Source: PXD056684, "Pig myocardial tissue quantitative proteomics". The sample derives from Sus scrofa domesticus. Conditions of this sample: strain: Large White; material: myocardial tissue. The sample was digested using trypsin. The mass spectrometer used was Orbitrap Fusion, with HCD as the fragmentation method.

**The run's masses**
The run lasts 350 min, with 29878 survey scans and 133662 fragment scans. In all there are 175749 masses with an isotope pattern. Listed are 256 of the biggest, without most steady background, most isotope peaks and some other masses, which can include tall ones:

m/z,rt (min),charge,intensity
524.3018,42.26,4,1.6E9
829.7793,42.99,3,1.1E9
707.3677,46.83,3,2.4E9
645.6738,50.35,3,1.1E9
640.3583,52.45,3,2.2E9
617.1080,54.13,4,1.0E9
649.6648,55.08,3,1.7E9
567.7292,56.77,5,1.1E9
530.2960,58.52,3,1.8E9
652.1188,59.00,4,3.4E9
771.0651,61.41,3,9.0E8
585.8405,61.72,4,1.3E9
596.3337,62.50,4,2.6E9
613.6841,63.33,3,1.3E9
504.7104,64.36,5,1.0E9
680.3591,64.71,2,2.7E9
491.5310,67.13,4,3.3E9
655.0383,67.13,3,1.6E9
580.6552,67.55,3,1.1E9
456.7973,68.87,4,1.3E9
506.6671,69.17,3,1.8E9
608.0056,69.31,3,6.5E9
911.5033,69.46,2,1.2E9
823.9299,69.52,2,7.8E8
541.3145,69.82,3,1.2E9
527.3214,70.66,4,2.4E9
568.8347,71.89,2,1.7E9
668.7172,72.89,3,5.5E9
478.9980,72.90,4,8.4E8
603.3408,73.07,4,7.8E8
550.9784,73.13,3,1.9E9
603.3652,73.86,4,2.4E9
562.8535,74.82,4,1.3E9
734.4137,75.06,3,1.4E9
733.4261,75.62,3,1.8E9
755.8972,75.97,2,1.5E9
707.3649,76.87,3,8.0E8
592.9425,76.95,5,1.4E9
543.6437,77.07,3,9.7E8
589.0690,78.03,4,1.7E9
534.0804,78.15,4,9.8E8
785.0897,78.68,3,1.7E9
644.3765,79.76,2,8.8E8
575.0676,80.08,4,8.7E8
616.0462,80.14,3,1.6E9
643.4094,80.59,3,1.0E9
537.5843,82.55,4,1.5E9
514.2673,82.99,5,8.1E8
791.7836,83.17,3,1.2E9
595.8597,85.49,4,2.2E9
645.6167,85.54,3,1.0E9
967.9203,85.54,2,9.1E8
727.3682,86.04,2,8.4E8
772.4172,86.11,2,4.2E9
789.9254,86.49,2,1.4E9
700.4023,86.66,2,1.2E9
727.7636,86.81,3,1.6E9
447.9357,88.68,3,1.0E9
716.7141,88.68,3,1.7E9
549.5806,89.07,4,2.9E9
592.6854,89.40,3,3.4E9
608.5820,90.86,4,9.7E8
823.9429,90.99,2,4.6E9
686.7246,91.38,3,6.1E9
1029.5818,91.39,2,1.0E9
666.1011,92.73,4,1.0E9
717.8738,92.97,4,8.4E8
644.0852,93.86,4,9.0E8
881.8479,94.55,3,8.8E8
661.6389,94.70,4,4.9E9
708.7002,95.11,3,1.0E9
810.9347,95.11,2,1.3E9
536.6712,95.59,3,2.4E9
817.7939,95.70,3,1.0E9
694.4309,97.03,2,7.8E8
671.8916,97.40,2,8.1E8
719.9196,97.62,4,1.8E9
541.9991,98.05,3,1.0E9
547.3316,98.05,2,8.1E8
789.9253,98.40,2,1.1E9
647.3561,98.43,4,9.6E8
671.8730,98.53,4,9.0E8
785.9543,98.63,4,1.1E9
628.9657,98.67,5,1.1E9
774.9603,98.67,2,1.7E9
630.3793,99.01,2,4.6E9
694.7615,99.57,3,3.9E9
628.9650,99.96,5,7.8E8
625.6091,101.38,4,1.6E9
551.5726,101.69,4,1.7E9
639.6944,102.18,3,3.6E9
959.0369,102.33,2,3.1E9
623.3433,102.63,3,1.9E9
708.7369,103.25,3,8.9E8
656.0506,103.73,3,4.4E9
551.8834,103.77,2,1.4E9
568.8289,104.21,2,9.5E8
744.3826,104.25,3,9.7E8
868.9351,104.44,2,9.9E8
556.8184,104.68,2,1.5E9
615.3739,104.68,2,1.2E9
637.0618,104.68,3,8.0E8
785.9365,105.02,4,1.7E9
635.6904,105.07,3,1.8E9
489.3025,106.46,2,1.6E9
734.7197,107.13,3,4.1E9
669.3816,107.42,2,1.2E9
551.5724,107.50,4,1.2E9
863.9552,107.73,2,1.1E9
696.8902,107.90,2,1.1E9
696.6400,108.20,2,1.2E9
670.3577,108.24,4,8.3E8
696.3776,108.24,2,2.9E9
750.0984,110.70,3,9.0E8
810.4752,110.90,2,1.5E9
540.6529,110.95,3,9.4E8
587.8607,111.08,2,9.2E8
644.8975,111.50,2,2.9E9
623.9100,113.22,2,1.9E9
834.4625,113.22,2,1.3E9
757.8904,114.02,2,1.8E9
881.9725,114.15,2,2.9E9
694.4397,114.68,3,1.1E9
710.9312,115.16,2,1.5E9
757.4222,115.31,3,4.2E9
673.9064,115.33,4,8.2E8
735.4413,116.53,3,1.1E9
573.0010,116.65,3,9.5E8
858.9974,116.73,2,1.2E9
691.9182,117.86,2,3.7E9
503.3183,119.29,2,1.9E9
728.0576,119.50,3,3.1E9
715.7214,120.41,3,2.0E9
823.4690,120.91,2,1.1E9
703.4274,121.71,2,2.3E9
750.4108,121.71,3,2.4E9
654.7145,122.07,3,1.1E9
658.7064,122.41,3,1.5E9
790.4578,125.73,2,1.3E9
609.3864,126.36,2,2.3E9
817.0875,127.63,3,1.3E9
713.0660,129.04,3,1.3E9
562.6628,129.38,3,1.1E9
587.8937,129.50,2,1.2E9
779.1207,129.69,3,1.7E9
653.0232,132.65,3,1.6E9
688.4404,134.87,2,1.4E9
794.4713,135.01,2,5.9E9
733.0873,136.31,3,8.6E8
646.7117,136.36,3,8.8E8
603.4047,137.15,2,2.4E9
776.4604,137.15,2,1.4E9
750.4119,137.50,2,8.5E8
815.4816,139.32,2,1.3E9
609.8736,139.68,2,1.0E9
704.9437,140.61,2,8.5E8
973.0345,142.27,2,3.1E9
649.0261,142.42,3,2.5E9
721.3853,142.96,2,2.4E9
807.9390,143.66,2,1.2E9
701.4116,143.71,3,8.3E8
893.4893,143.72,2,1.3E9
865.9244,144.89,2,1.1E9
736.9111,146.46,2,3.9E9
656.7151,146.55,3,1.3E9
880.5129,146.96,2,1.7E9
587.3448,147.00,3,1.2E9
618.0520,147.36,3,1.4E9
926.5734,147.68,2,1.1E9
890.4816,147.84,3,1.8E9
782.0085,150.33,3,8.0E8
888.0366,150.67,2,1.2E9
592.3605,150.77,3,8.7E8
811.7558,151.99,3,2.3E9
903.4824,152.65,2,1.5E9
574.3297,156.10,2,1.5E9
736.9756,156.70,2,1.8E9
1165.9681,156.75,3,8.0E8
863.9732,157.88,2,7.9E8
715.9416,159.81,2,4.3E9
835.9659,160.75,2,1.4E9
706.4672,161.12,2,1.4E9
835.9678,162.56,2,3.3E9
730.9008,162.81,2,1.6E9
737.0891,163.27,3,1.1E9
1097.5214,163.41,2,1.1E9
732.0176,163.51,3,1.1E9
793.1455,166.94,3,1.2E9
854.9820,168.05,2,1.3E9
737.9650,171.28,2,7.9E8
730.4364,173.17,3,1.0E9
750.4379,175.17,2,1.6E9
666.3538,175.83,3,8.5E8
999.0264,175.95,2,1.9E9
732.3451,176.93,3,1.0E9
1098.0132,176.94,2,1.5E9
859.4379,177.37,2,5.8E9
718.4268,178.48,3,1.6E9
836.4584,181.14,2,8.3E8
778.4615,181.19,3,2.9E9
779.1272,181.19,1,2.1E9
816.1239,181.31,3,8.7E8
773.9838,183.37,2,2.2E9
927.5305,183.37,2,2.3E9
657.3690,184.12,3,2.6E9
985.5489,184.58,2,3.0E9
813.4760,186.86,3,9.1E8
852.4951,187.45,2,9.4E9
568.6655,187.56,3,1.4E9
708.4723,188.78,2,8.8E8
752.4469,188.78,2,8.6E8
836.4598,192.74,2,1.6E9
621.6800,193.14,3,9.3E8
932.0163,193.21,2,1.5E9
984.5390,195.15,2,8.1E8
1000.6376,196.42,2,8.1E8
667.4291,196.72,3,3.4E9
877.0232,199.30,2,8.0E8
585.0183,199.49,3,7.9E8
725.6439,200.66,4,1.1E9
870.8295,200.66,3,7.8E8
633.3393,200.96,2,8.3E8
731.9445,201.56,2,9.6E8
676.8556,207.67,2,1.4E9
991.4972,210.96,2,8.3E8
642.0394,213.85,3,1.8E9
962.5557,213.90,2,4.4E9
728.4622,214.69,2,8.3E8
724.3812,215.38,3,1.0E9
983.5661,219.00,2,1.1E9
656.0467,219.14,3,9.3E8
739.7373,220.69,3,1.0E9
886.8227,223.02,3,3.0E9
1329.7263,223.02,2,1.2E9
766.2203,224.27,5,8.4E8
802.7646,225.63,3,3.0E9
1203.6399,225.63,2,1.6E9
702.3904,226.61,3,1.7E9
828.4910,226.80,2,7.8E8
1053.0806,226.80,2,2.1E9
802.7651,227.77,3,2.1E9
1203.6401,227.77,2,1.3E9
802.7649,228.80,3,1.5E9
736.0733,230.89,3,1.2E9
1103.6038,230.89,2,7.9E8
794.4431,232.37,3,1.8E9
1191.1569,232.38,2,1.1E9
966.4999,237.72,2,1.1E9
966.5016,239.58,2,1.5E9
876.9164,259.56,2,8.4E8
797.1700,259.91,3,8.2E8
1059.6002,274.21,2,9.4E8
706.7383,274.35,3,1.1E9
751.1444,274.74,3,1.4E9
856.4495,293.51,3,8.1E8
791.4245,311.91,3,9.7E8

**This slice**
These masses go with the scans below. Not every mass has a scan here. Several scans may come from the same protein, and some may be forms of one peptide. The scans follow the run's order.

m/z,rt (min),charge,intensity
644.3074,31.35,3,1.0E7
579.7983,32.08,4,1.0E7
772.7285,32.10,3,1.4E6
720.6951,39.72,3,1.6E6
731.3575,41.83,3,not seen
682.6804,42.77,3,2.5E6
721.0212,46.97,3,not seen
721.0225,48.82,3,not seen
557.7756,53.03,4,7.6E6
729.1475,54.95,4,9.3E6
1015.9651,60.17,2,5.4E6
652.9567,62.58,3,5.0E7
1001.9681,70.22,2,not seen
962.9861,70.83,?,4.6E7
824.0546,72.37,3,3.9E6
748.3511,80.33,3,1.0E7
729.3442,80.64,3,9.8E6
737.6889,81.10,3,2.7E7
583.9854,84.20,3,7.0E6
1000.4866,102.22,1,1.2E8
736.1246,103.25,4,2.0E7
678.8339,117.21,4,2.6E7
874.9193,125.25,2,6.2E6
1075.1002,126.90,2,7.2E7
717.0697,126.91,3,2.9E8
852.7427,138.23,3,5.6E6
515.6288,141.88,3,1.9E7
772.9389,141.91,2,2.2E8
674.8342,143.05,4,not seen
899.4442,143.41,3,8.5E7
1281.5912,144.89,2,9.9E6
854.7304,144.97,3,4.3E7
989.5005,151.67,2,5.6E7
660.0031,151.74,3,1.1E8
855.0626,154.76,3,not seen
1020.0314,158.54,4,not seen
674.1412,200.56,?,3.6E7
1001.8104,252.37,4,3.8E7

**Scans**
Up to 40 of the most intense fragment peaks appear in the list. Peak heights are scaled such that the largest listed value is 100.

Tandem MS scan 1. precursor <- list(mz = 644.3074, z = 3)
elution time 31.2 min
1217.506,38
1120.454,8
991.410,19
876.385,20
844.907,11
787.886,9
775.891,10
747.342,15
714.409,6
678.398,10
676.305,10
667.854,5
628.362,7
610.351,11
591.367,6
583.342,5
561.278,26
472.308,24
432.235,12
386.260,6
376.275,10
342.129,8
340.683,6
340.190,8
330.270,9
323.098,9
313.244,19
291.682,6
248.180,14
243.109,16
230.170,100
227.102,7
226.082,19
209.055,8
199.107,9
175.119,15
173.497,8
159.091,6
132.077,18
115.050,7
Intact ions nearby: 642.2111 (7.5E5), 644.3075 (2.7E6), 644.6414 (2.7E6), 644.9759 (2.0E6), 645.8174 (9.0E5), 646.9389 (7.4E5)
Best candidate: NQNK(+229.16)PEDEADEWAR
Estimated confidence: 0.99
Ion assignments: 230.170 is cleaved tag; 1217.506 is y10; 561.278 is y4; 472.308 is NK(+229.16) internal; 876.385 is y7; 226.082 is b2-NH3; 991.410 is y8; 243.109 is b2; 175.119 is y1; 747.342 is y6; 432.235 is y3; 844.907 is y12^2+; 676.305 is y5; 199.107 is PE-CO internal; 787.886 is y11^2+; 1120.454 is y9; 342.129 is PED internal; 227.102 is PE internal; 714.409 is b4; 159.091 is Imm-W

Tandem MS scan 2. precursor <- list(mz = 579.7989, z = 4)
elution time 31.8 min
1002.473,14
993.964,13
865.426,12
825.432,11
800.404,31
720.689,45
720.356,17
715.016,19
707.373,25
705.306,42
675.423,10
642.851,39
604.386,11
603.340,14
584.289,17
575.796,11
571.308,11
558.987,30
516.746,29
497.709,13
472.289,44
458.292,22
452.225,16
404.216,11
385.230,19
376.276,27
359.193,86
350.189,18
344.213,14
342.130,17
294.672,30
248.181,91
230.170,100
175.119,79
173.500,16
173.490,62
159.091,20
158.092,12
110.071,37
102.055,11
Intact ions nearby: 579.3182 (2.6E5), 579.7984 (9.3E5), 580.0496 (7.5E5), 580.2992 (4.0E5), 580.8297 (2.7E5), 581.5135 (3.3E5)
Best candidate: (+229.16)-NQNK(+229.16)PEDEADEWARR
Estimated confidence: 0.99
Ion assignments: 230.170 is cleaved tag; 359.193 is y5^2+; 175.119 is y1; 472.289 is b4^2+; 642.851 is b7^2+; 800.404 is b10^2+; 294.672 is y4^2+; 516.746 is y8^2+; 707.373 is b8^2+; 159.091 is Imm-W; 385.230 is y3-NH3; 350.189 is y5-H2O^2+; 342.130 is PED internal; 452.225 is y7^2+; 344.213 is b1; 158.092 is y1-NH3; 102.055 is Imm-E; 571.308 is y4-NH3

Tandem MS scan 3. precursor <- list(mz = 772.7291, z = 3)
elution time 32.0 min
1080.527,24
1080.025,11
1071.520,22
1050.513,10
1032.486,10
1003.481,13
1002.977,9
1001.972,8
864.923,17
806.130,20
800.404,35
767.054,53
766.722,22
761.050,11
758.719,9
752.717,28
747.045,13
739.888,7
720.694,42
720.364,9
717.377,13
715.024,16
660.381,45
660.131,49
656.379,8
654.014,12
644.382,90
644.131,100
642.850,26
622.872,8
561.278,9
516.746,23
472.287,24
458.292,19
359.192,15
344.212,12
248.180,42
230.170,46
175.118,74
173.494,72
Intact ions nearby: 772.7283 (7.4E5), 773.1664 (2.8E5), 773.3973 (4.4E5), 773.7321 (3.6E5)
The same neutral mass as scan 2, in a different charge state and at about the same time. Shared peaks include scan 2's b1, b4^2+, b7^2+, b10^2+, y1, y5^2+ and y8^2+.
Best candidate: (+229.16)-NQNK(+229.16)PEDEADEWARR
Estimated confidence: 0.90
Ion assignments: 175.118 is y1; 767.054 is precursor-NH3^3+; 230.170 is cleaved tag; 800.404 is b10^2+; 642.850 is b7^2+; 472.287 is b4^2+; 516.746 is y8^2+; 766.722 is precursor-H2O^3+; 864.923 is b11^2+; 359.192 is y5^2+; 717.377 is y5; 344.212 is b1; 1032.486 is y8

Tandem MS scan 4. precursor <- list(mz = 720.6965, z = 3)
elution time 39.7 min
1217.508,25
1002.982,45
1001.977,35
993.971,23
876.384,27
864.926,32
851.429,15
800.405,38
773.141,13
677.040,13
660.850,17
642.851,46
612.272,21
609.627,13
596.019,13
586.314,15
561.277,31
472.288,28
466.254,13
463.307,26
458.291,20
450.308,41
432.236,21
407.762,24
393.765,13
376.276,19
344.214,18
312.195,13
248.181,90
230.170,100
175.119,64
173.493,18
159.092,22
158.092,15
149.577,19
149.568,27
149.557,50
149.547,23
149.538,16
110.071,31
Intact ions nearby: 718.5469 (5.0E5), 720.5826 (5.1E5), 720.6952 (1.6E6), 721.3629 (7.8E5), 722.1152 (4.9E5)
Compared with scan 1, this peptide measures about 229.17 Da heavier. Shared peaks include that scan's y1, y3, y4, y7 and y10.
Best candidate: (+229.16)-NQNK(+229.16)PEDEADEWAR
Estimated confidence: 0.99
Ion assignments: 230.170 is cleaved tag; 175.119 is y1; 642.851 is b7^2+; 800.405 is b10^2+; 864.926 is b11^2+; 561.277 is y4; 472.288 is b4^2+; 876.384 is y7; 1217.508 is y10; 159.092 is Imm-W; 432.236 is y3; 344.214 is b1; 586.314 is b3; 158.092 is y1-NH3

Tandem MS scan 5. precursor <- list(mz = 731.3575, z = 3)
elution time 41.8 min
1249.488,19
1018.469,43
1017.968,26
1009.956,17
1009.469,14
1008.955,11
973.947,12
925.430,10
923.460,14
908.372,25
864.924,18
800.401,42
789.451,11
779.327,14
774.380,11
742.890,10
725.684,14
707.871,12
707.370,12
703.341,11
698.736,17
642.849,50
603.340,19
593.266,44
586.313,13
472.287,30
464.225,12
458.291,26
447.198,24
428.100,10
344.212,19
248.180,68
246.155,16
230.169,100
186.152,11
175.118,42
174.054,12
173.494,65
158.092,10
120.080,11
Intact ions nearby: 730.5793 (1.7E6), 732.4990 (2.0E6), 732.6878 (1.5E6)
Relative to scan 4, the neutral mass is about 31.98 Da heavier. Recurring here: that scan's b1, b3, b4^2+, b7^2+, b10^2+, b11^2+ and y1. Shifted by that mass: scan 4's y3 to 464.225, y4 to 593.266, y7 to 908.372, y10 to 1249.488.
Best candidate: (+229.16)-NQNK(+229.16)PEDEADEW(+31.99)AR
Estimated confidence: 0.90
Ion assignments: 230.169 is cleaved tag; 642.849 is b7^2+; 593.266 is y4; 175.118 is y1; 800.401 is b10^2+; 472.287 is b4^2+; 908.372 is y7; 447.198 is y3-NH3; 344.212 is b1; 1249.488 is y10; 864.924 is b11^2+; 246.155 is y2; 779.327 is y6; 725.684 is precursor-NH3^3+; 1009.469 is b13^2+; 586.313 is b3; 707.871 is b8^2+ isotope; 464.225 is y3; 707.370 is b8^2+; 742.890 is b9^2+; 158.092 is y1-NH3

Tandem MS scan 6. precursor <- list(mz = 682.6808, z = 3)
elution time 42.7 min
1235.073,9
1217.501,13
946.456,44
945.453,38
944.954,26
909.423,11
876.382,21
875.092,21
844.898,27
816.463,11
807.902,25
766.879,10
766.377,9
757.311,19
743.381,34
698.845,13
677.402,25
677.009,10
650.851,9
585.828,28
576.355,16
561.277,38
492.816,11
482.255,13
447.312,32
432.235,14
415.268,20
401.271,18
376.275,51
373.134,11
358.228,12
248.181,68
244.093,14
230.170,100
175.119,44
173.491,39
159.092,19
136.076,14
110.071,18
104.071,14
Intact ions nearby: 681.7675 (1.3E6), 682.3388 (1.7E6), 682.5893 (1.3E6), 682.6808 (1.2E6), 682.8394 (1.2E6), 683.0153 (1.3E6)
Compared with scan 4, this peptide measures about 114.05 Da lighter. The peaks in common include that scan's y1, y3, y4, y7 and y10. Moved by the same mass, divided by the ion's charge: scan 4's b4^2+ to 415.268 (b3^2+ here), b7^2+ to 585.828 (b6^2+ here), b10^2+ to 743.381 (b9^2+ here), b11^2+ to 807.902 (b10^2+ here).
Best candidate: (+229.16)-QNK(+229.16)PEDEADEWAR
Estimated confidence: 0.99
Ion assignments: 230.170 is cleaved tag; 175.119 is y1; 561.277 is y4; 743.381 is b9^2+; 585.828 is b6^2+; 844.898 is y12^2+; 807.902 is b10^2+; 876.382 is y7; 415.268 is b3^2+; 159.092 is Imm-W; 432.235 is y3; 1217.501 is y10; 358.228 is b1; 677.009 is precursor-NH3^3+

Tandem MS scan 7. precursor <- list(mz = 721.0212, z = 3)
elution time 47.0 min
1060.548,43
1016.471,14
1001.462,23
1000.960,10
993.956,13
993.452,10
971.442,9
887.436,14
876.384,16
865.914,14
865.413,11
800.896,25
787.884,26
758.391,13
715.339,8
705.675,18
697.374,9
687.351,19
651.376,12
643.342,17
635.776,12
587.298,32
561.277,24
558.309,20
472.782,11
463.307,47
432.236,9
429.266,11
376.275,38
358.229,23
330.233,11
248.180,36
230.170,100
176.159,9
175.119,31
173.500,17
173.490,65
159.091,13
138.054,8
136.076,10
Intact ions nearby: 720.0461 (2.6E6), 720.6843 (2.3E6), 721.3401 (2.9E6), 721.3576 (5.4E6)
Compared with scan 4, the neutral mass is about 0.97 Da heavier. Recurring here: that scan's y1, y3, y4 and y7. Moved by the same mass, divided by the ion's charge: that scan's b3 to 587.298, b4^2+ to 472.782, b7^2+ to 643.342, b10^2+ to 800.896, b11^2+ to 865.413.
Best candidate: (+229.16)-NQN(+0.98)K(+229.16)PEDEADEWAR
Estimated confidence: 0.60
Next best: (+229.16)-N(+0.98)QNK(+229.16)PEDEADEWAR (confidence 0.05)
The doubt is over which residue is modified.
Ion assignments, assuming the first: 230.170 is cleaved tag; 587.298 is b3; 175.119 is y1; 787.884 is y11^2+; 800.896 is b10^2+; 561.277 is y4; 643.342 is b7^2+; 876.384 is y7; 865.914 is b11^2+ isotope; 159.091 is Imm-W; 865.413 is b11^2+; 472.782 is b4^2+; 432.236 is y3

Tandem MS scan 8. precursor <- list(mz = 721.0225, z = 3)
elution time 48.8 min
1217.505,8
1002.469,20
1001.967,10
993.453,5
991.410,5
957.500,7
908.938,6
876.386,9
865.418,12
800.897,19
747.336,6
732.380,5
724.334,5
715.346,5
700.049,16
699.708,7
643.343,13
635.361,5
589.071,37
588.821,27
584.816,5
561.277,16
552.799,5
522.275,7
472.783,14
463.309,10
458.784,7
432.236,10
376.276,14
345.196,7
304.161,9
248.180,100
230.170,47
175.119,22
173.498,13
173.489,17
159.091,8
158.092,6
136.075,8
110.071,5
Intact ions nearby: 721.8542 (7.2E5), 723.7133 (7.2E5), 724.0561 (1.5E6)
Relative to scan 4, the neutral mass is about 0.98 Da heavier. Shared peaks include that scan's y1, y3, y4, y7 and y10. Shifted by that mass, divided by the ion's charge: that scan's b1 to 345.196, b4^2+ to 472.783, b7^2+ to 643.343, b10^2+ to 800.897, b11^2+ to 865.418.
Best candidate: (+229.16)-N(+0.98)QNK(+229.16)PEDEADEWAR
Estimated confidence: 0.98
Ion assignments: 230.170 is cleaved tag; 175.119 is y1; 800.897 is b10^2+; 561.277 is y4; 472.783 is b4^2+; 643.343 is b7^2+; 865.418 is b11^2+; 432.236 is y3; 876.386 is y7; 159.091 is Imm-W; 1217.505 is y10; 345.196 is b1; 158.092 is y1-NH3; 908.938 is y13^2+; 747.336 is y6; 715.346 is precursor-NH3^3+; 991.410 is y8

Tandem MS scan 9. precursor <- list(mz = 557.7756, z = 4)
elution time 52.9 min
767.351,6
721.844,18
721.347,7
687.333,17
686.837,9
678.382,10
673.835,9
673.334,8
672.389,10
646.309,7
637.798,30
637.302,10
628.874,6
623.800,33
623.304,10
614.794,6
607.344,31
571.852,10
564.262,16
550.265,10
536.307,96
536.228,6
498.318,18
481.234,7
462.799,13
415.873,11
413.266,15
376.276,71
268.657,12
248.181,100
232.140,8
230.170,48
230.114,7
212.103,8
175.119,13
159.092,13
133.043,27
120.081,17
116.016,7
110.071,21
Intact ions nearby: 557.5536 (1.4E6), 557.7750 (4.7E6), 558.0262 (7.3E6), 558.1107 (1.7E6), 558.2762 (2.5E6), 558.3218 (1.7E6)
Best candidate: (+229.16)-QTWHTTC(+57.02)FVC(+57.02)AAC(+57.02)K(+229.16)
Estimated confidence: 0.90
Ion assignments: 536.307 is y2; 376.276 is y1; 230.170 is cleaved tag; 607.344 is y3; 637.798 is b8-NH3^2+; 133.043 is Imm-C(cam); 110.071 is Imm-H; 120.081 is Imm-F; 687.333 is b9-NH3^2+; 564.262 is b7-NH3^2+; 159.092 is Imm-W; 268.657 is y2^2+; 678.382 is y4; 637.302 is b8-H2O^2+; 686.837 is b9-H2O^2+; 646.309 is b8^2+; 767.351 is b10-NH3^2+

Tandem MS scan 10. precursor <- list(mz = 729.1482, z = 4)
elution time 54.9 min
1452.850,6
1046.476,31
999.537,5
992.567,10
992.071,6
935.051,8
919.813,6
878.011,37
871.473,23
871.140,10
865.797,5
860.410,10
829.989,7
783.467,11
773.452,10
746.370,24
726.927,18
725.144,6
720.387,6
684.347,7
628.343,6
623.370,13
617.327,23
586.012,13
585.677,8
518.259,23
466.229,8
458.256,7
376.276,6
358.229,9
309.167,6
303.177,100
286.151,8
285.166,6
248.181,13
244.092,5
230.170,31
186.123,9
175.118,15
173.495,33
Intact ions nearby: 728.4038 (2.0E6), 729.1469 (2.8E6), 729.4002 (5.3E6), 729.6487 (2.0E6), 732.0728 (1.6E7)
Best candidate: (+229.16)-QC(+57.02)VENADLPEGEK(+229.16)K(+229.16)PIDQR
Estimated confidence: 0.99
Ion assignments: 303.177 is y2; 878.011 is y11^2+; 230.170 is cleaved tag; 1046.476 is b7; 746.370 is b4; 871.473 is b17^3+ isotope; 617.327 is b3; 518.259 is b2; 175.118 is y1; 623.370 is y12^3+; 586.012 is y11^3+ isotope; 871.140 is b17^3+; 992.567 is y13^2+ isotope; 860.410 is b5; 358.229 is b1; 286.151 is y2-NH3; 585.677 is y11^3+; 285.166 is y2-H2O; 628.343 is y5; 992.071 is y13^2+; 244.092 is EN internal

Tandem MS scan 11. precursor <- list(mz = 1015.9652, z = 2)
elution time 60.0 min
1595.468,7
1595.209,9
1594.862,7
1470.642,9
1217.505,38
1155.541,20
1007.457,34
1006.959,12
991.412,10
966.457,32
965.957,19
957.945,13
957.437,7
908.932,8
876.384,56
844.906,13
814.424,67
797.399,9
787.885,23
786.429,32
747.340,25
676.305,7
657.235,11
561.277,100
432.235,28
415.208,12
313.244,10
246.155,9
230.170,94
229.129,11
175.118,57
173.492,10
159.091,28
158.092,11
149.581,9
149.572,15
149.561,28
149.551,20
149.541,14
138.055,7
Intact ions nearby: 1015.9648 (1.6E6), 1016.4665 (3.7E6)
Against scan 1, this peptide measures about 100.02 Da heavier. Recurring here: scan 1's y1, y3, y4, y5, y6, y7, y8 and y10. Shifted by that mass: that scan's b4 to 814.424.
Best candidate: (+229.16)-NQNK(+100.02)PEDEADEWAR
Estimated confidence: 0.85
Ion assignments: 561.277 is y4; 230.170 is cleaved tag; 814.424 is b4; 175.118 is y1; 876.384 is y7; 1217.505 is y10; 1007.457 is precursor-NH3^2+; 786.429 is a4; 432.235 is y3; 159.091 is Imm-W; 747.340 is y6; 1155.541 is b7; 415.208 is y3-NH3; 1006.959 is precursor-H2O^2+; 657.235 is PEDEAD internal; 158.092 is y1-NH3; 229.129 is y2-NH3; 991.412 is y8; 797.399 is b4-NH3; 246.155 is y2; 1470.642 is b10; 676.305 is y5

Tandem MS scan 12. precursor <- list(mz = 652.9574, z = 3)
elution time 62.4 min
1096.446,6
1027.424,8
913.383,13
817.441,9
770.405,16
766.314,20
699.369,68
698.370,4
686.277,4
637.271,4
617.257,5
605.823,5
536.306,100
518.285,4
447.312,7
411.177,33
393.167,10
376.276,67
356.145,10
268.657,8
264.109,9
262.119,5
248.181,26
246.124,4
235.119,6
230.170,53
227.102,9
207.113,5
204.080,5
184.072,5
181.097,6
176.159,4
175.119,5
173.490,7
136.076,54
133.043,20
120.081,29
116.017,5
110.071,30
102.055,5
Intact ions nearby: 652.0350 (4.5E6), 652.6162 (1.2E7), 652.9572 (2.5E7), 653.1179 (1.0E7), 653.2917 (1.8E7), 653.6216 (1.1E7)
Best candidate: SWHPEEFNC(+57.02)AYC(+57.02)K(+229.16)
Estimated confidence: 0.99
Ion assignments: 536.306 is y2; 699.369 is y3; 376.276 is y1; 136.076 is Imm-Y; 230.170 is cleaved tag; 411.177 is b3; 110.071 is Imm-H; 120.081 is Imm-F; 133.043 is Imm-C(cam); 766.314 is b6; 770.405 is y4; 913.383 is b7; 356.145 is PEE internal; 393.167 is b3-H2O; 227.102 is PE internal; 1027.424 is b8; 268.657 is y2^2+; 235.119 is HP internal; 102.055 is Imm-E; 617.257 is PEEFN internal; 262.119 is FN internal; 637.271 is b5; 246.124 is a2

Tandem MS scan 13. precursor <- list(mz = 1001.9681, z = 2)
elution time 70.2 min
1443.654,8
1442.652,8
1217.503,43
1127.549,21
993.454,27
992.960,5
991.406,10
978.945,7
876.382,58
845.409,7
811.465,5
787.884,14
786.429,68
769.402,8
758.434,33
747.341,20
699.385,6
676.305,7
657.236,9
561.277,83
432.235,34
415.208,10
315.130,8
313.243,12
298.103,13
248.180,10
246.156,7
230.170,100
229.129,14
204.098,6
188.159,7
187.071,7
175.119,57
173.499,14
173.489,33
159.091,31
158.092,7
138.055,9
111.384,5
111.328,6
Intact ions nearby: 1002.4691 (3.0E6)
Against scan 1, the neutral mass is about 72.02 Da heavier. Recurring here: scan 1's y1, y3, y4, y5, y6, y7, y8 and y10. Moved by the same mass: scan 1's b4 to 786.429.
Best candidate: (+229.16)-NQNK(+72.02)PEDEADEWAR
Estimated confidence: 0.70
Ion assignments: 230.170 is cleaved tag; 561.277 is y4; 786.429 is b4; 876.382 is y7; 175.119 is y1; 1217.503 is y10; 432.235 is y3; 758.434 is a4; 159.091 is Imm-W; 993.454 is precursor-NH3^2+; 1127.549 is b7; 747.341 is y6; 229.129 is y2-NH3; 991.406 is y8; 415.208 is y3-NH3; 657.236 is PEDEAD internal; 1443.654 is b10 isotope; 769.402 is b4-NH3; 1442.652 is b10; 158.092 is y1-NH3; 187.071 is AD internal; 676.305 is y5; 246.156 is y2; 992.960 is precursor-H2O^2+

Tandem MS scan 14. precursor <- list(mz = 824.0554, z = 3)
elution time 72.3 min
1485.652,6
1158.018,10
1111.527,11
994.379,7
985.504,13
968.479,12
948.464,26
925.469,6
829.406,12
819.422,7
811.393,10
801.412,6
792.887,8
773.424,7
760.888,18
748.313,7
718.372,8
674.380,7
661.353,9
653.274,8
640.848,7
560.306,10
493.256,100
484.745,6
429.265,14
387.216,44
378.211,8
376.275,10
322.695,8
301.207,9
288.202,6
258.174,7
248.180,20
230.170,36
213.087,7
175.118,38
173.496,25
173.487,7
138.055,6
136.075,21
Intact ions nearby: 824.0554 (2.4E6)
Best candidate: (+229.16)-AQMTGTEYMQDPDEEALRR
Estimated confidence: 0.99
Ion assignments: 493.256 is y8^2+; 387.216 is y6^2+; 175.118 is y1; 230.170 is cleaved tag; 948.464 is b7; 136.075 is Imm-Y; 429.265 is b2; 985.504 is y8; 968.479 is y8-NH3; 1111.527 is b8; 560.306 is b3; 301.207 is b1; 661.353 is b4; 378.211 is y6-H2O^2+; 718.372 is b5; 322.695 is y5^2+; 819.422 is b6; 258.174 is y4^2+; 213.087 is DP internal; 773.424 is y6; 801.412 is b6-H2O; 484.745 is y8-NH3^2+; 1485.652 is b11

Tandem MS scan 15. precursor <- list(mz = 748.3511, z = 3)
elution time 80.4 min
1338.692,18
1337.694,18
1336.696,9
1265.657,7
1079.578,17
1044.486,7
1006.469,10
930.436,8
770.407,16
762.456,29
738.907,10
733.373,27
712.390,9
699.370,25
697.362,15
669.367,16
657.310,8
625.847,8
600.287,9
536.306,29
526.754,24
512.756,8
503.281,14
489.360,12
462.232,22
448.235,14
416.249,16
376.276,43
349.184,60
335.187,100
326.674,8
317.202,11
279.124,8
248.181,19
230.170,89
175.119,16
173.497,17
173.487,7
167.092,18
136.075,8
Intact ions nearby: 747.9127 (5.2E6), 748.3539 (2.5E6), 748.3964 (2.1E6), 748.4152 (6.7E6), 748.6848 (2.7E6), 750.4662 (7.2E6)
Compared with scan 12, the neutral mass is about 286.18 Da heavier. Recurring here: scan 12's y1, y2, y3 and y4. Shifted by that mass: that scan's b3 to 697.362.
Best candidate: (+229.16)-SWH(+57.02)PEEFNC(+57.02)AYC(+57.02)K(+229.16)
Estimated confidence: 0.90
Ion assignments: 230.170 is cleaved tag; 349.184 is b3^2+; 376.276 is y1; 536.306 is y2; 699.370 is y3; 526.754 is b6^2+; 462.232 is b5^2+; 770.407 is y4; 669.367 is a3; 697.362 is b3; 503.281 is b2; 317.202 is b1; 600.287 is b7^2+; 136.075 is Imm-Y; 657.310 is b8^2+; 930.436 is y5; 1044.486 is y6

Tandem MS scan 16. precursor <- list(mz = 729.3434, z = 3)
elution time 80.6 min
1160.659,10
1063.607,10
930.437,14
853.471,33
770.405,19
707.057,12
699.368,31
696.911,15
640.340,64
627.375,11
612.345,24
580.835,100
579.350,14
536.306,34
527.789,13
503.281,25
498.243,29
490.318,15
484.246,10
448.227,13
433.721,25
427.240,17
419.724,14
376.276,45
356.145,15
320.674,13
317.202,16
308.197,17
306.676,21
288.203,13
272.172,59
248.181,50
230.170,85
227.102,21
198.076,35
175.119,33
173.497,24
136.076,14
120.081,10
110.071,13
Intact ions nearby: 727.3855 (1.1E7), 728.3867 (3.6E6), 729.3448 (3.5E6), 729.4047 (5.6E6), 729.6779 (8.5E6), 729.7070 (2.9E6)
Against scan 15, the neutral mass is about 57.02 Da lighter. Recurring here: scan 15's b1, b2, y1, y2, y3, y4 and y5. Shifted by that mass, divided by the ion's charge: that scan's b3 to 640.340, b3^2+ to 320.674, b5^2+ to 433.721, b6^2+ to 498.243.
Best candidate: (+229.16)-SWHPEEFNC(+57.02)AYC(+57.02)K(+229.16)
Estimated confidence: 0.99
Ion assignments: 230.170 is cleaved tag; 640.340 is b3; 376.276 is y1; 536.306 is y2; 699.368 is y3; 498.243 is b6^2+; 433.721 is b5^2+; 503.281 is b2; 612.345 is a3; 770.405 is y4; 317.202 is b1; 356.145 is PEE internal; 136.076 is Imm-Y; 930.437 is y5; 110.071 is Imm-H; 320.674 is b3^2+; 120.081 is Imm-F

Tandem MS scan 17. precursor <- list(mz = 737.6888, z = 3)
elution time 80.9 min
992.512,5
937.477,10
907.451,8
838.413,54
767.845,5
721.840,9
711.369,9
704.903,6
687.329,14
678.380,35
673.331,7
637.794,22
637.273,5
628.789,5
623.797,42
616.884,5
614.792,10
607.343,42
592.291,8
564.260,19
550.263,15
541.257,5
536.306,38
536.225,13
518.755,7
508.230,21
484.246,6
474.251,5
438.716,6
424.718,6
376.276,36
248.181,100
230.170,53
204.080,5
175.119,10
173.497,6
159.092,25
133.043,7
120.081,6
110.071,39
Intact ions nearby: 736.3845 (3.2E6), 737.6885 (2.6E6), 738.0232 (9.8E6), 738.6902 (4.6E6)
Against scan 9, the neutral mass is about 17.03 Da lighter. Recurring here: scan 9's y1, y2, y3 and y4. Shifted by that mass, divided by the ion's charge: scan 9's b8^2+ to 637.794.
Best candidate: (+229.16)-Q(-17.03)TWHTTC(+57.02)FVC(+57.02)AAC(+57.02)K(+229.16)
Estimated confidence: 0.70
Ion assignments: 838.413 is y5; 230.170 is cleaved tag; 607.343 is y3; 110.071 is Imm-H; 536.306 is y2; 376.276 is y1; 678.380 is y4; 159.092 is Imm-W; 637.794 is b8^2+; 564.260 is b7^2+; 687.329 is b9^2+; 937.477 is y6; 133.043 is Imm-C(cam); 484.246 is b6^2+; 424.718 is b5-H2O^2+; 120.081 is Imm-F; 628.789 is b8-H2O^2+

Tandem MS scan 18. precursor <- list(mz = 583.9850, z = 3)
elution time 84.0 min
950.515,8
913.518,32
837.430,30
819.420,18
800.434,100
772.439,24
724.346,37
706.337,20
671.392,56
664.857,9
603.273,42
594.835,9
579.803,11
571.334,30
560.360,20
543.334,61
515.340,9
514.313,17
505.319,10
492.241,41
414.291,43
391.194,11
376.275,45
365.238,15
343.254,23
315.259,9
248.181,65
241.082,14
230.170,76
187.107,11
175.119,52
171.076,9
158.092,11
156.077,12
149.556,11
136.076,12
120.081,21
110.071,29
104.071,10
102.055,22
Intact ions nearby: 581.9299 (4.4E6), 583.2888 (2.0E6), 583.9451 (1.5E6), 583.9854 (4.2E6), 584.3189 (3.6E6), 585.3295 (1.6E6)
Best candidate: no reliable match

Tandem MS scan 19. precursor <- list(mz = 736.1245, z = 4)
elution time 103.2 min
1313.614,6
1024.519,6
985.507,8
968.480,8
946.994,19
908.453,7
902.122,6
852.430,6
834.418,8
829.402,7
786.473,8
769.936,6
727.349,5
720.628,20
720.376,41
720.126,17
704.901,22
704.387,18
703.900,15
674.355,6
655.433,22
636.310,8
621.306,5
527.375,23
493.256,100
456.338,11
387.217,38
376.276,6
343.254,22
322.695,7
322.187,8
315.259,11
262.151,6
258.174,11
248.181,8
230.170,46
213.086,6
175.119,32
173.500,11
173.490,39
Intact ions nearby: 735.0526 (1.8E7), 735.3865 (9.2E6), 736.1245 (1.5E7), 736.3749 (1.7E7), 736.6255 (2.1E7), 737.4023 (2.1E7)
Best candidate: (+229.16)-ILAQMTGTEYMQDPDEEALRRSR picked at isotope +2
Estimated confidence: 0.85
Ion assignments: 230.170 is cleaved tag; 175.119 is y1; 527.375 is b3; 655.433 is b4; 343.254 is b1; 456.338 is b2; 315.259 is a1; 786.473 is b5; 262.151 is y2

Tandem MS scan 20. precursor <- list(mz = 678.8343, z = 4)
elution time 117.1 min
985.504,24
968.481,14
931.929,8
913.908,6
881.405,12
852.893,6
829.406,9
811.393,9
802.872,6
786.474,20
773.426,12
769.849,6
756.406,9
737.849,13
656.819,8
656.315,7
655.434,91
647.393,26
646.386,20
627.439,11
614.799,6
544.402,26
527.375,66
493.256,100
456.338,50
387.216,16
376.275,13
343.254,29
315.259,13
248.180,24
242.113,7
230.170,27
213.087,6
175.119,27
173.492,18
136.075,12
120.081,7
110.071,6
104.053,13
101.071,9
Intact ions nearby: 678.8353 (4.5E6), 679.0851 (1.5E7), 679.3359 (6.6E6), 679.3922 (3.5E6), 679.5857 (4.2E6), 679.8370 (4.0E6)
Against scan 14, the neutral mass is about 242.16 Da heavier. Shared peaks include scan 14's y1, y6, y6^2+, y8 and y8^2+.
Best candidate: (+229.16)-ILAQMTGTEYM(+15.99)QDPDEEALRR
Estimated confidence: 0.99
Ion assignments: 493.256 is y8^2+; 655.434 is b4; 527.375 is b3; 456.338 is b2; 343.254 is b1; 175.119 is y1; 230.170 is cleaved tag; 985.504 is y8; 786.474 is b5; 387.216 is y6^2+; 968.481 is y8-NH3; 737.849 is y12-CH4SO^2+; 315.259 is a1; 104.053 is Imm-M; 773.426 is y6; 136.075 is Imm-Y; 627.439 is a4; 756.406 is y6-NH3; 101.071 is Imm-Q; 769.849 is y12^2+; 614.799 is y10^2+; 213.087 is DP internal

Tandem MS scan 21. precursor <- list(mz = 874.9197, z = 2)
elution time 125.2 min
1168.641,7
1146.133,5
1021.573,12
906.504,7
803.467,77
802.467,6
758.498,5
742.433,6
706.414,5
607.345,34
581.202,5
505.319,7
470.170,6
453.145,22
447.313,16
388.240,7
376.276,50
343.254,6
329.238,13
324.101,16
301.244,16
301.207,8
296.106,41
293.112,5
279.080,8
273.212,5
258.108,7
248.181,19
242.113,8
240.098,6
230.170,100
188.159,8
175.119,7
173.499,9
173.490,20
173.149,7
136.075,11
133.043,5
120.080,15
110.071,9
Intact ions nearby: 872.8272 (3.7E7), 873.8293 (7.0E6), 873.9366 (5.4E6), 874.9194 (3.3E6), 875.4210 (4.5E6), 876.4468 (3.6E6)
Best candidate: C(+57.02)YEQFFAPVC(+57.02)AK(+229.16)
Estimated confidence: 0.99
Ion assignments: 230.170 is cleaved tag; 803.467 is y5; 376.276 is y1; 296.106 is a2; 607.345 is y3; 453.145 is b3; 447.313 is y2; 324.101 is b2; 120.080 is Imm-F; 1021.573 is y7; 136.075 is Imm-Y; 258.108 is EQ internal; 1168.641 is y8; 240.098 is EQ-H2O internal; 133.043 is a1; 581.202 is b4; 706.414 is y4; 293.112 is YE internal

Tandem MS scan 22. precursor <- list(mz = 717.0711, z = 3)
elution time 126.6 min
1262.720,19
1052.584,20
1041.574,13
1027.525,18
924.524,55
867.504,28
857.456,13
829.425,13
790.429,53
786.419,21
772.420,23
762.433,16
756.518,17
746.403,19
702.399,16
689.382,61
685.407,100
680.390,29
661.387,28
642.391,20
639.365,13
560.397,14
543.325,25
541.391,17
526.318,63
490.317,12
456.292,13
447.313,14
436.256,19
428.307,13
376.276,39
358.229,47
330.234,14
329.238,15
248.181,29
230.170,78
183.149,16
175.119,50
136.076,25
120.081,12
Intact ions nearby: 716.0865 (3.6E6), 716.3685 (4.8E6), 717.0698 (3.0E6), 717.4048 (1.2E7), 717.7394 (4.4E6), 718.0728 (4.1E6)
Best candidate: (+229.16)-GAPAYTPPLQGPQVSPLAR
Estimated confidence: 0.99
Ion assignments: 230.170 is cleaved tag; 526.318 is b4; 689.382 is b5; 924.524 is y9; 790.429 is b6; 175.119 is y1; 358.229 is b2; 680.390 is y13^2+; 867.504 is y8; 661.387 is a5; 136.076 is Imm-Y; 543.325 is y5; 772.420 is b6-H2O; 1052.584 is y10; 642.391 is y6; 436.256 is PPLQ internal; 1262.720 is y12; 762.433 is a6; 330.234 is a2; 456.292 is y4

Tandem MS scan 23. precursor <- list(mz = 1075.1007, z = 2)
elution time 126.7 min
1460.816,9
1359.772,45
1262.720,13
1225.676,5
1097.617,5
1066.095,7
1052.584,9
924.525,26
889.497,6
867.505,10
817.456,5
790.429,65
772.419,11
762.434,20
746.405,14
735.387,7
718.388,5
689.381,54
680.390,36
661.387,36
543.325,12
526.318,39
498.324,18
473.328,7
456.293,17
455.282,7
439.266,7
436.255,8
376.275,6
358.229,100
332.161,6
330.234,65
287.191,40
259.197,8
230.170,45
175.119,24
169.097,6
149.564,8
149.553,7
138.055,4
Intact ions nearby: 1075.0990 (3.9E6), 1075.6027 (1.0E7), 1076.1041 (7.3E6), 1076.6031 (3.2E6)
The same neutral mass as scan 22, in a different charge state and at about the same time. Shared peaks include that scan's y1, y4, y5, y8, y9, y10, y12 and y13^2+.
Best candidate: (+229.16)-GAPAYTPPLQGPQVSPLAR
Estimated confidence: 0.99
Ion assignments: 358.229 is b2; 330.234 is a2; 790.429 is b6; 689.381 is b5; 1359.772 is y13; 230.170 is cleaved tag; 287.191 is b1; 526.318 is b4; 680.390 is y13^2+; 661.387 is a5; 924.525 is y9; 175.119 is y1; 762.434 is a6; 498.324 is a4; 456.293 is y4; 1262.720 is y12; 543.325 is y5; 772.419 is b6-H2O; 867.505 is y8; 1460.816 is y14; 1052.584 is y10; 259.197 is a1; 436.255 is PPLQ internal; 439.266 is y4-NH3; 1066.095 is precursor-H2O^2+; 455.282 is b3; 169.097 is AP internal; 332.161 is PAY internal; 1097.617 is b9; 1225.676 is b10

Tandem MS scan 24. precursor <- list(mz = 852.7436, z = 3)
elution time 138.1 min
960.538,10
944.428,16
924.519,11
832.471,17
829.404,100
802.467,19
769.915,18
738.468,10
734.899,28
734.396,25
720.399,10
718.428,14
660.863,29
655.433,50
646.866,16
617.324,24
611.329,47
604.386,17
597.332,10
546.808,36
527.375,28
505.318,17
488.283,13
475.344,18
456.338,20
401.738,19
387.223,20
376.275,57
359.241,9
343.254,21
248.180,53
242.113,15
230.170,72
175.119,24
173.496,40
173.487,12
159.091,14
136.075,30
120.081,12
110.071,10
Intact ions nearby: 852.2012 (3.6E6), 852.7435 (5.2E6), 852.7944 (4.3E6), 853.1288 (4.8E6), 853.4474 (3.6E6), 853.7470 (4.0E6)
Against scan 20, the neutral mass is about 156.10 Da lighter. Shared peaks include that scan's b1, b2, b3, b4 and y1. Moved by the same mass: scan 20's y6 to 617.324 (y5 here), y8 to 829.404 (y7 here).
Best candidate: (+229.16)-ILAQM(+15.99)TGTEYMQDPDEEALR
Estimated confidence: 0.99
Ion assignments: 829.404 is y7; 230.170 is cleaved tag; 655.433 is b4; 136.075 is Imm-Y; 527.375 is b3; 617.324 is y5; 175.119 is y1; 343.254 is b1; 456.338 is b2; 802.467 is b5; 944.428 is y8; 488.283 is y4; 960.538 is b7; 738.468 is b5-CH4SO; 359.241 is y3

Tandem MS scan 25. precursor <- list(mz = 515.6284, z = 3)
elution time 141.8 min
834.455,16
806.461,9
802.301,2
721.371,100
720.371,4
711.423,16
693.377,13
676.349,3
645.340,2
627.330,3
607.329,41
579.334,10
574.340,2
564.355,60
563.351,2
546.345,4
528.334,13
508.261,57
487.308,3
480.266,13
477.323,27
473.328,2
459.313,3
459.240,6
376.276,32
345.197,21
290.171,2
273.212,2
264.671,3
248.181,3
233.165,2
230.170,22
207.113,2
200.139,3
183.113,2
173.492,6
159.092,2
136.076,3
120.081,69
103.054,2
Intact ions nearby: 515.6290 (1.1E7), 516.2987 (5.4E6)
Best candidate: (+229.16)-DYVNLFSTK(+229.16)
Estimated confidence: 0.99
Ion assignments: 721.371 is b4; 120.081 is Imm-F; 564.355 is y3; 508.261 is b2; 607.329 is b3; 376.276 is y1; 477.323 is y2; 230.170 is cleaved tag; 345.197 is b1; 711.423 is y4; 834.455 is b5; 693.377 is a4; 480.266 is a2; 579.334 is a3; 806.461 is a5; 546.345 is y3-H2O; 136.076 is Imm-Y; 459.313 is y2-H2O

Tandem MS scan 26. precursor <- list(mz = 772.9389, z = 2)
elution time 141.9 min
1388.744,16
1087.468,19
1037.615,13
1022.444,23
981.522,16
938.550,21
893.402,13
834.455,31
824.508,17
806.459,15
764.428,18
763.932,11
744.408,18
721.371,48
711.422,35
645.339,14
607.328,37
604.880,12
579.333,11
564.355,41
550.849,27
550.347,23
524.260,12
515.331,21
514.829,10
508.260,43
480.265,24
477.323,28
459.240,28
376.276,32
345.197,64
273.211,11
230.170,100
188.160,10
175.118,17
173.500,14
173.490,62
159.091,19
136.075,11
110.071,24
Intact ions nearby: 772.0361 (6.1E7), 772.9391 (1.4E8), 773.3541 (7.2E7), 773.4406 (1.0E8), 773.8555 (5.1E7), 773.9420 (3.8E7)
The same neutral mass as scan 25, at another charge and at about the same time. Recurring here: scan 25's b2, b3, b4, b5, y1, y2, y3 and y4.
Best candidate: (+229.16)-DYVNLFSTK(+229.16)
Estimated confidence: 0.99
Ion assignments: 230.170 is cleaved tag; 345.197 is b1; 721.371 is b4; 508.260 is b2; 564.355 is y3; 607.328 is b3; 711.422 is y4; 376.276 is y1; 834.455 is b5; 477.323 is y2; 480.265 is a2; 938.550 is y6; 764.428 is precursor-NH3^2+; 824.508 is y5; 981.522 is b6; 806.459 is a5; 1037.615 is y7; 763.932 is precursor-H2O^2+; 136.075 is Imm-Y; 579.333 is a3

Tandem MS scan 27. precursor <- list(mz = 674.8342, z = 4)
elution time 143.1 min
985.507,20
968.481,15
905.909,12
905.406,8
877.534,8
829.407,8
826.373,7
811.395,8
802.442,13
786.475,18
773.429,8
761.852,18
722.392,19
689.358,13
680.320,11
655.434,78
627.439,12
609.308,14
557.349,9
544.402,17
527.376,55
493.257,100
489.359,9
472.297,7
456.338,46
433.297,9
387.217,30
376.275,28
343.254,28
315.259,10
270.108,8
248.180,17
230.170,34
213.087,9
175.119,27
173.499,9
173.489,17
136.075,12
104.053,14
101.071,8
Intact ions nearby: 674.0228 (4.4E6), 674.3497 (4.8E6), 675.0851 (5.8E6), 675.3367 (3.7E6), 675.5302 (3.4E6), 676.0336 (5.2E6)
Against scan 20, the neutral mass is about 16.00 Da lighter. Recurring here: that scan's b3, b4, b5, y1, y6, y6^2+, y8 and y8^2+. Moved by the same mass, divided by the ion's charge: that scan's y12^2+ to 761.852.
Best candidate: (+229.16)-ILAQMTGTEYMQDPDEEALRR
Estimated confidence: 0.99
Ion assignments: 493.257 is y8^2+; 655.434 is b4; 527.376 is b3; 456.338 is b2; 230.170 is cleaved tag; 387.217 is y6^2+; 343.254 is b1; 175.119 is y1; 985.507 is y8; 761.852 is y12^2+; 786.475 is b5; 968.481 is y8-NH3; 104.053 is Imm-M; 136.075 is Imm-Y; 905.909 is y15^2+ isotope; 627.439 is a4; 680.320 is y11^2+; 315.259 is a1; 213.087 is DP internal; 773.429 is y6; 101.071 is Imm-Q; 905.406 is y15^2+; 826.373 is y13^2+

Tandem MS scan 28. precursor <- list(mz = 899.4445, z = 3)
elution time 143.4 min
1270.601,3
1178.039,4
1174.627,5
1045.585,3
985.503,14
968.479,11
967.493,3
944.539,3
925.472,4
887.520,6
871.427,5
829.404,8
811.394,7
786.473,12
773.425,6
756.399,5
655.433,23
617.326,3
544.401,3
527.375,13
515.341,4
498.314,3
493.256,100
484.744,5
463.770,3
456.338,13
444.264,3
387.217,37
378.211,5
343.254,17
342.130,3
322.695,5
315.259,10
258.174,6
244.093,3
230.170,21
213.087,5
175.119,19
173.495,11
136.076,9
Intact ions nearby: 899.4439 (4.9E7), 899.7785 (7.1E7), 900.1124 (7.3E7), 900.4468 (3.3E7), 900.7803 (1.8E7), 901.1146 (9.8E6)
The same neutral mass as scan 27, at another charge and at about the same time. The peaks in common include that scan's b3, b4, b5, y1, y6, y6^2+, y8 and y8^2+.
Best candidate: (+229.16)-ILAQMTGTEYMQDPDEEALRR
Estimated confidence: 0.99
Ion assignments: 493.256 is y8^2+; 387.217 is y6^2+; 655.433 is b4; 230.170 is cleaved tag; 175.119 is y1; 343.254 is b1; 985.503 is y8; 456.338 is b2; 527.375 is b3; 786.473 is b5; 968.479 is y8-NH3; 315.259 is a1; 136.076 is Imm-Y; 258.174 is y4^2+; 887.520 is b6; 773.425 is y6; 322.695 is y5^2+; 378.211 is y6-H2O^2+; 1174.627 is b9; 484.744 is y8-NH3^2+; 213.087 is DP internal; 871.427 is y7-NH3; 756.399 is y6-NH3; 515.341 is y4; 944.539 is b7; 498.314 is y4-NH3; 967.493 is y8-H2O; 1045.585 is b8; 342.130 is PDE internal; 244.093 is QD internal

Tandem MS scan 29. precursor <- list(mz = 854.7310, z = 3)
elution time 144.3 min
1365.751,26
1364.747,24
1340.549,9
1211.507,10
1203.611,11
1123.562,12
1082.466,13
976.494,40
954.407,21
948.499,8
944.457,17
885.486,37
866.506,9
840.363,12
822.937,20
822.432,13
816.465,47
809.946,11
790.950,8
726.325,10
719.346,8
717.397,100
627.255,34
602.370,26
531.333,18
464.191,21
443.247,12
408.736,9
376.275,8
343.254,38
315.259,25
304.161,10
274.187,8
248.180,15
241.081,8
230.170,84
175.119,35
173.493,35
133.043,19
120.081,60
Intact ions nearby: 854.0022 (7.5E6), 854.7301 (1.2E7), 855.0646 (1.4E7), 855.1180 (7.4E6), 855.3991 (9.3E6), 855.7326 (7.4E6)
Best candidate: (+229.16)-TSLADVC(+57.02)FVEEQNNVYC(+57.02)ER
Estimated confidence: 0.99
Ion assignments: 717.397 is b5; 230.170 is cleaved tag; 120.081 is Imm-F; 816.465 is b6; 976.494 is b7; 175.119 is y1; 627.255 is y4; 602.370 is b4; 954.407 is y7; 464.191 is y3; 133.043 is Imm-C(cam); 531.333 is b3; 1082.466 is y8; 1123.562 is b8; 840.363 is y6; 1211.507 is y9; 726.325 is y5; 304.161 is y2; 1340.549 is y10; 948.499 is a7

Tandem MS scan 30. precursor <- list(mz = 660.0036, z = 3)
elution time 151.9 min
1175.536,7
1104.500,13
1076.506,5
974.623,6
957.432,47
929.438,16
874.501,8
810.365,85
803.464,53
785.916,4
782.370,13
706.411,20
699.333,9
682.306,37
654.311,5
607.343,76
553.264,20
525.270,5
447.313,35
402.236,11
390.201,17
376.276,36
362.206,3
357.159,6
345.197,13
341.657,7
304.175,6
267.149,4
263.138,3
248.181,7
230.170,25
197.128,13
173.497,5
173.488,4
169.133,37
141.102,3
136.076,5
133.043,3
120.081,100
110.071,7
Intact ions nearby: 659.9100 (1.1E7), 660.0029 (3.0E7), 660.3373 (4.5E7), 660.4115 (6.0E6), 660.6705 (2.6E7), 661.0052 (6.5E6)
Relative to scan 21, the neutral mass is about 229.16 Da heavier. The peaks in common include that scan's y1, y2, y3, y4 and y5. Moved by the same mass: that scan's b2 to 553.264, b3 to 682.306, b4 to 810.365.
Best candidate: (+229.16)-C(+57.02)YEQFFAPVC(+57.02)AK(+229.16)
Estimated confidence: 0.99
Ion assignments: 120.081 is Imm-F; 810.365 is b4; 607.343 is y3; 803.464 is y5; 957.432 is b5; 682.306 is b3; 169.133 is PV-CO internal; 376.276 is y1; 447.313 is y2; 230.170 is cleaved tag; 706.411 is y4; 553.264 is b2; 390.201 is b1; 929.438 is a5; 197.128 is PV internal; 1104.500 is b6; 345.197 is y4-NH3^2+; 782.370 is a4; 402.236 is y5^2+; 874.501 is y6; 1175.536 is b7; 304.175 is y3^2+; 357.159 is PVC(+57.02) internal; 1076.506 is a6; 654.311 is a3; 136.076 is Imm-Y; 525.270 is a2; 362.206 is a1; 133.043 is Imm-C(cam)

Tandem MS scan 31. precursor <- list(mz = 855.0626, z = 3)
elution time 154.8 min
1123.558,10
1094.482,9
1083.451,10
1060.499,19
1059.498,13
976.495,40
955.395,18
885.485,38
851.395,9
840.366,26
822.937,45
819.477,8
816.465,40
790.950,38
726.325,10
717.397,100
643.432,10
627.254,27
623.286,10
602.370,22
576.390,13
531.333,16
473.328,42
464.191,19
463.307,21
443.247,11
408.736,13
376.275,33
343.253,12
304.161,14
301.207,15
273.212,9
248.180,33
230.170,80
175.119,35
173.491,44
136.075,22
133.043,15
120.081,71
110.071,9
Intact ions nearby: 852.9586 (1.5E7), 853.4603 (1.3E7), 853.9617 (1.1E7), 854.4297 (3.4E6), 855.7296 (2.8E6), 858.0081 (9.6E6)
Compared with scan 29, this peptide measures about 0.99 Da heavier. Shared peaks include that scan's b7, b8, y1, y2, y3, y4, y5 and y6. Shifted by that mass: scan 29's y7 to 955.395, y8 to 1083.451.
Best candidate: (+229.16)-TSLADVC(+57.02)FVEEQN(+0.98)NVYC(+57.02)ER
Estimated confidence: 0.80
Ion assignments: 717.397 is b5; 230.170 is cleaved tag; 120.081 is Imm-F; 816.465 is b6; 976.495 is b7; 175.119 is y1; 627.254 is y4; 840.366 is y6; 136.075 is Imm-Y; 602.370 is b4; 464.191 is y3; 955.395 is y7; 531.333 is b3; 133.043 is Imm-C(cam); 304.161 is y2; 1083.451 is y8; 1123.558 is b8; 726.325 is y5

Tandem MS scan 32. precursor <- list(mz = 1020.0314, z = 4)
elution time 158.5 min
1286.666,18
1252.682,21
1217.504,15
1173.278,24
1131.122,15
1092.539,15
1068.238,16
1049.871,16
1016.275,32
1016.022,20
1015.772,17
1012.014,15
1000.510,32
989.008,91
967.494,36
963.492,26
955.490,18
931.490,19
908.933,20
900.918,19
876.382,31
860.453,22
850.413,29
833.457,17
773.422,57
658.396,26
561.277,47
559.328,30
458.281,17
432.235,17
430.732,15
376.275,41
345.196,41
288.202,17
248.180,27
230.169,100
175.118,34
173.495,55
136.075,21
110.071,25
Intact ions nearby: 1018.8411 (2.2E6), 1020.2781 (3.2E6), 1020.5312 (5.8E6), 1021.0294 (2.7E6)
Relative to scan 8, the neutral mass is about 1916.05 Da heavier. The peaks in common include that scan's y1, y3, y4, y7, y10 and y13^2+.
Best candidate: (+229.16)-DLTVDSASPVYQAVIK(+229.16)N(+0.98)QNK(+229.16)PEDEADEWAR
Estimated confidence: 0.85
Ion assignments: 230.169 is cleaved tag; 773.422 is b5; 561.277 is y4; 345.196 is b1; 175.118 is y1; 1016.275 is precursor-NH3^4+ 2nd isotope; 1000.510 is b8-H2O; 876.382 is y7; 559.328 is b3; 658.396 is b4; 860.453 is b6; 136.075 is Imm-Y; 1016.022 is precursor-NH3^4+ isotope; 908.933 is y13^2+; 931.490 is b7; 1286.666 is y18^2+; 458.281 is b2; 432.235 is y3; 1015.772 is precursor-NH3^4+; 1217.504 is y10; 1131.122 is b17^2+

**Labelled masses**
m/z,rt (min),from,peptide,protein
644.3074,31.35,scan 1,NQNK(+229.16)PEDEADEWAR,LIM domain binding 3 (A0A8D1YGR1)
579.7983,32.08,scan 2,(+229.16)-NQNK(+229.16)PEDEADEWARR,LIM domain binding 3 (A0A8D1YGR1)
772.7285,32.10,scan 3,(+229.16)-NQNK(+229.16)PEDEADEWARR,LIM domain binding 3 (A0A8D1YGR1)
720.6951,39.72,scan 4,(+229.16)-NQNK(+229.16)PEDEADEWAR,LIM domain binding 3 (A0A8D1YGR1)
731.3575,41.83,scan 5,(+229.16)-NQNK(+229.16)PEDEADEW(+31.99)AR,LIM domain binding 3 (A0A8D1YGR1)
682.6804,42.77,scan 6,(+229.16)-QNK(+229.16)PEDEADEWAR,LIM domain binding 3 (A0A8D1YGR1)
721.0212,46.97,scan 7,(+229.16)-NQN(+0.98)K(+229.16)PEDEADEWAR (uncertain),"LIM domain binding 3 (A0A8D1YGR1), if the peptide is right"
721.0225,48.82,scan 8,(+229.16)-N(+0.98)QNK(+229.16)PEDEADEWAR,LIM domain binding 3 (A0A8D1YGR1)
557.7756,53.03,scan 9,(+229.16)-QTWHTTC(+57.02)FVC(+57.02)AAC(+57.02)K(+229.16),LIM domain binding 3 (A0A8D1YGR1)
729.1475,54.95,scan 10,(+229.16)-QC(+57.02)VENADLPEGEK(+229.16)K(+229.16)PIDQR,PSMD1
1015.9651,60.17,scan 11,(+229.16)-NQNK(+100.02)PEDEADEWAR,LIM domain binding 3 (A0A8D1YGR1)
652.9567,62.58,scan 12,SWHPEEFNC(+57.02)AYC(+57.02)K(+229.16),LIM domain binding 3 (A0A8D1YGR1)
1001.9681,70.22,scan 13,(+229.16)-NQNK(+72.02)PEDEADEWAR (uncertain),"LIM domain binding 3 (A0A8D1YGR1), if the peptide is right"
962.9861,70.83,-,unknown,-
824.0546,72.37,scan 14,(+229.16)-AQMTGTEYMQDPDEEALRR,LIM domain binding 3 (A0A8D1YGR1)
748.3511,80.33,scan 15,(+229.16)-SWH(+57.02)PEEFNC(+57.02)AYC(+57.02)K(+229.16),LIM domain binding 3 (A0A8D1YGR1)
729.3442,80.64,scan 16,(+229.16)-SWHPEEFNC(+57.02)AYC(+57.02)K(+229.16),LIM domain binding 3 (A0A8D1YGR1)
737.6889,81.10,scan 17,(+229.16)-Q(-17.03)TWHTTC(+57.02)FVC(+57.02)AAC(+57.02)K(+229.16) (uncertain),"LIM domain binding 3 (A0A8D1YGR1), if the peptide is right"
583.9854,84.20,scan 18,unknown,-
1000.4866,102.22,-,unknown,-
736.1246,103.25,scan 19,(+229.16)-ILAQMTGTEYMQDPDEEALRRSR picked at isotope +2,LIM domain binding 3 (A0A8D1YGR1)
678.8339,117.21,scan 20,(+229.16)-ILAQMTGTEYM(+15.99)QDPDEEALRR,LIM domain binding 3 (A0A8D1YGR1)
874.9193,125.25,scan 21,C(+57.02)YEQFFAPVC(+57.02)AK(+229.16),LIM domain binding 3 (A0A8D1YGR1)
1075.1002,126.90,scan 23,(+229.16)-GAPAYTPPLQGPQVSPLAR,LIM domain binding 3 (A0A8D1YGR1)
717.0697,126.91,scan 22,(+229.16)-GAPAYTPPLQGPQVSPLAR,LIM domain binding 3 (A0A8D1YGR1)
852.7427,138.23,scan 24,(+229.16)-ILAQM(+15.99)TGTEYMQDPDEEALR,LIM domain binding 3 (A0A8D1YGR1)
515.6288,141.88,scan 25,(+229.16)-DYVNLFSTK(+229.16),LIM domain binding 3 (A0A8D1YGR1)
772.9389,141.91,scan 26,(+229.16)-DYVNLFSTK(+229.16),LIM domain binding 3 (A0A8D1YGR1)
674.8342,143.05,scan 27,(+229.16)-ILAQMTGTEYMQDPDEEALRR,LIM domain binding 3 (A0A8D1YGR1)
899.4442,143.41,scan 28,(+229.16)-ILAQMTGTEYMQDPDEEALRR,LIM domain binding 3 (A0A8D1YGR1)
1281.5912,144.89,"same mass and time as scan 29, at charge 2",(+229.16)-TSLADVC(+57.02)FVEEQNNVYC(+57.02)ER,LIM domain binding 3 (A0A8D1YGR1)
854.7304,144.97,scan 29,(+229.16)-TSLADVC(+57.02)FVEEQNNVYC(+57.02)ER,LIM domain binding 3 (A0A8D1YGR1)
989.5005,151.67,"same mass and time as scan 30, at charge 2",(+229.16)-C(+57.02)YEQFFAPVC(+57.02)AK(+229.16),LIM domain binding 3 (A0A8D1YGR1)
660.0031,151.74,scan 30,(+229.16)-C(+57.02)YEQFFAPVC(+57.02)AK(+229.16),LIM domain binding 3 (A0A8D1YGR1)
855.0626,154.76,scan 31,(+229.16)-TSLADVC(+57.02)FVEEQN(+0.98)NVYC(+57.02)ER (uncertain),"LIM domain binding 3 (A0A8D1YGR1), if the peptide is right"
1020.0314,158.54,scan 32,(+229.16)-DLTVDSASPVYQAVIK(+229.16)N(+0.98)QNK(+229.16)PEDEADEWAR,LIM domain binding 3 (A0A8D1YGR1)
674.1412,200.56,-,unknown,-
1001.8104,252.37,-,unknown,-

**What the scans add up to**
- Scans 1, 2, 3, 4, 5, 6, 8, 9, 11, 12, 14, 15, 16, 19, 20, 21, 22, 23, 24, 25, 26, 27, 28, 29, 30 and 32: 14 peptides of LIM domain binding 3 (A0A8D1YGR1). These scans cover residues 304-334, 345-367, 510-528, 564-607, 622-635 and 655-663 of its 722 residues. Scans 7, 13, 17 and 31 may belong here too.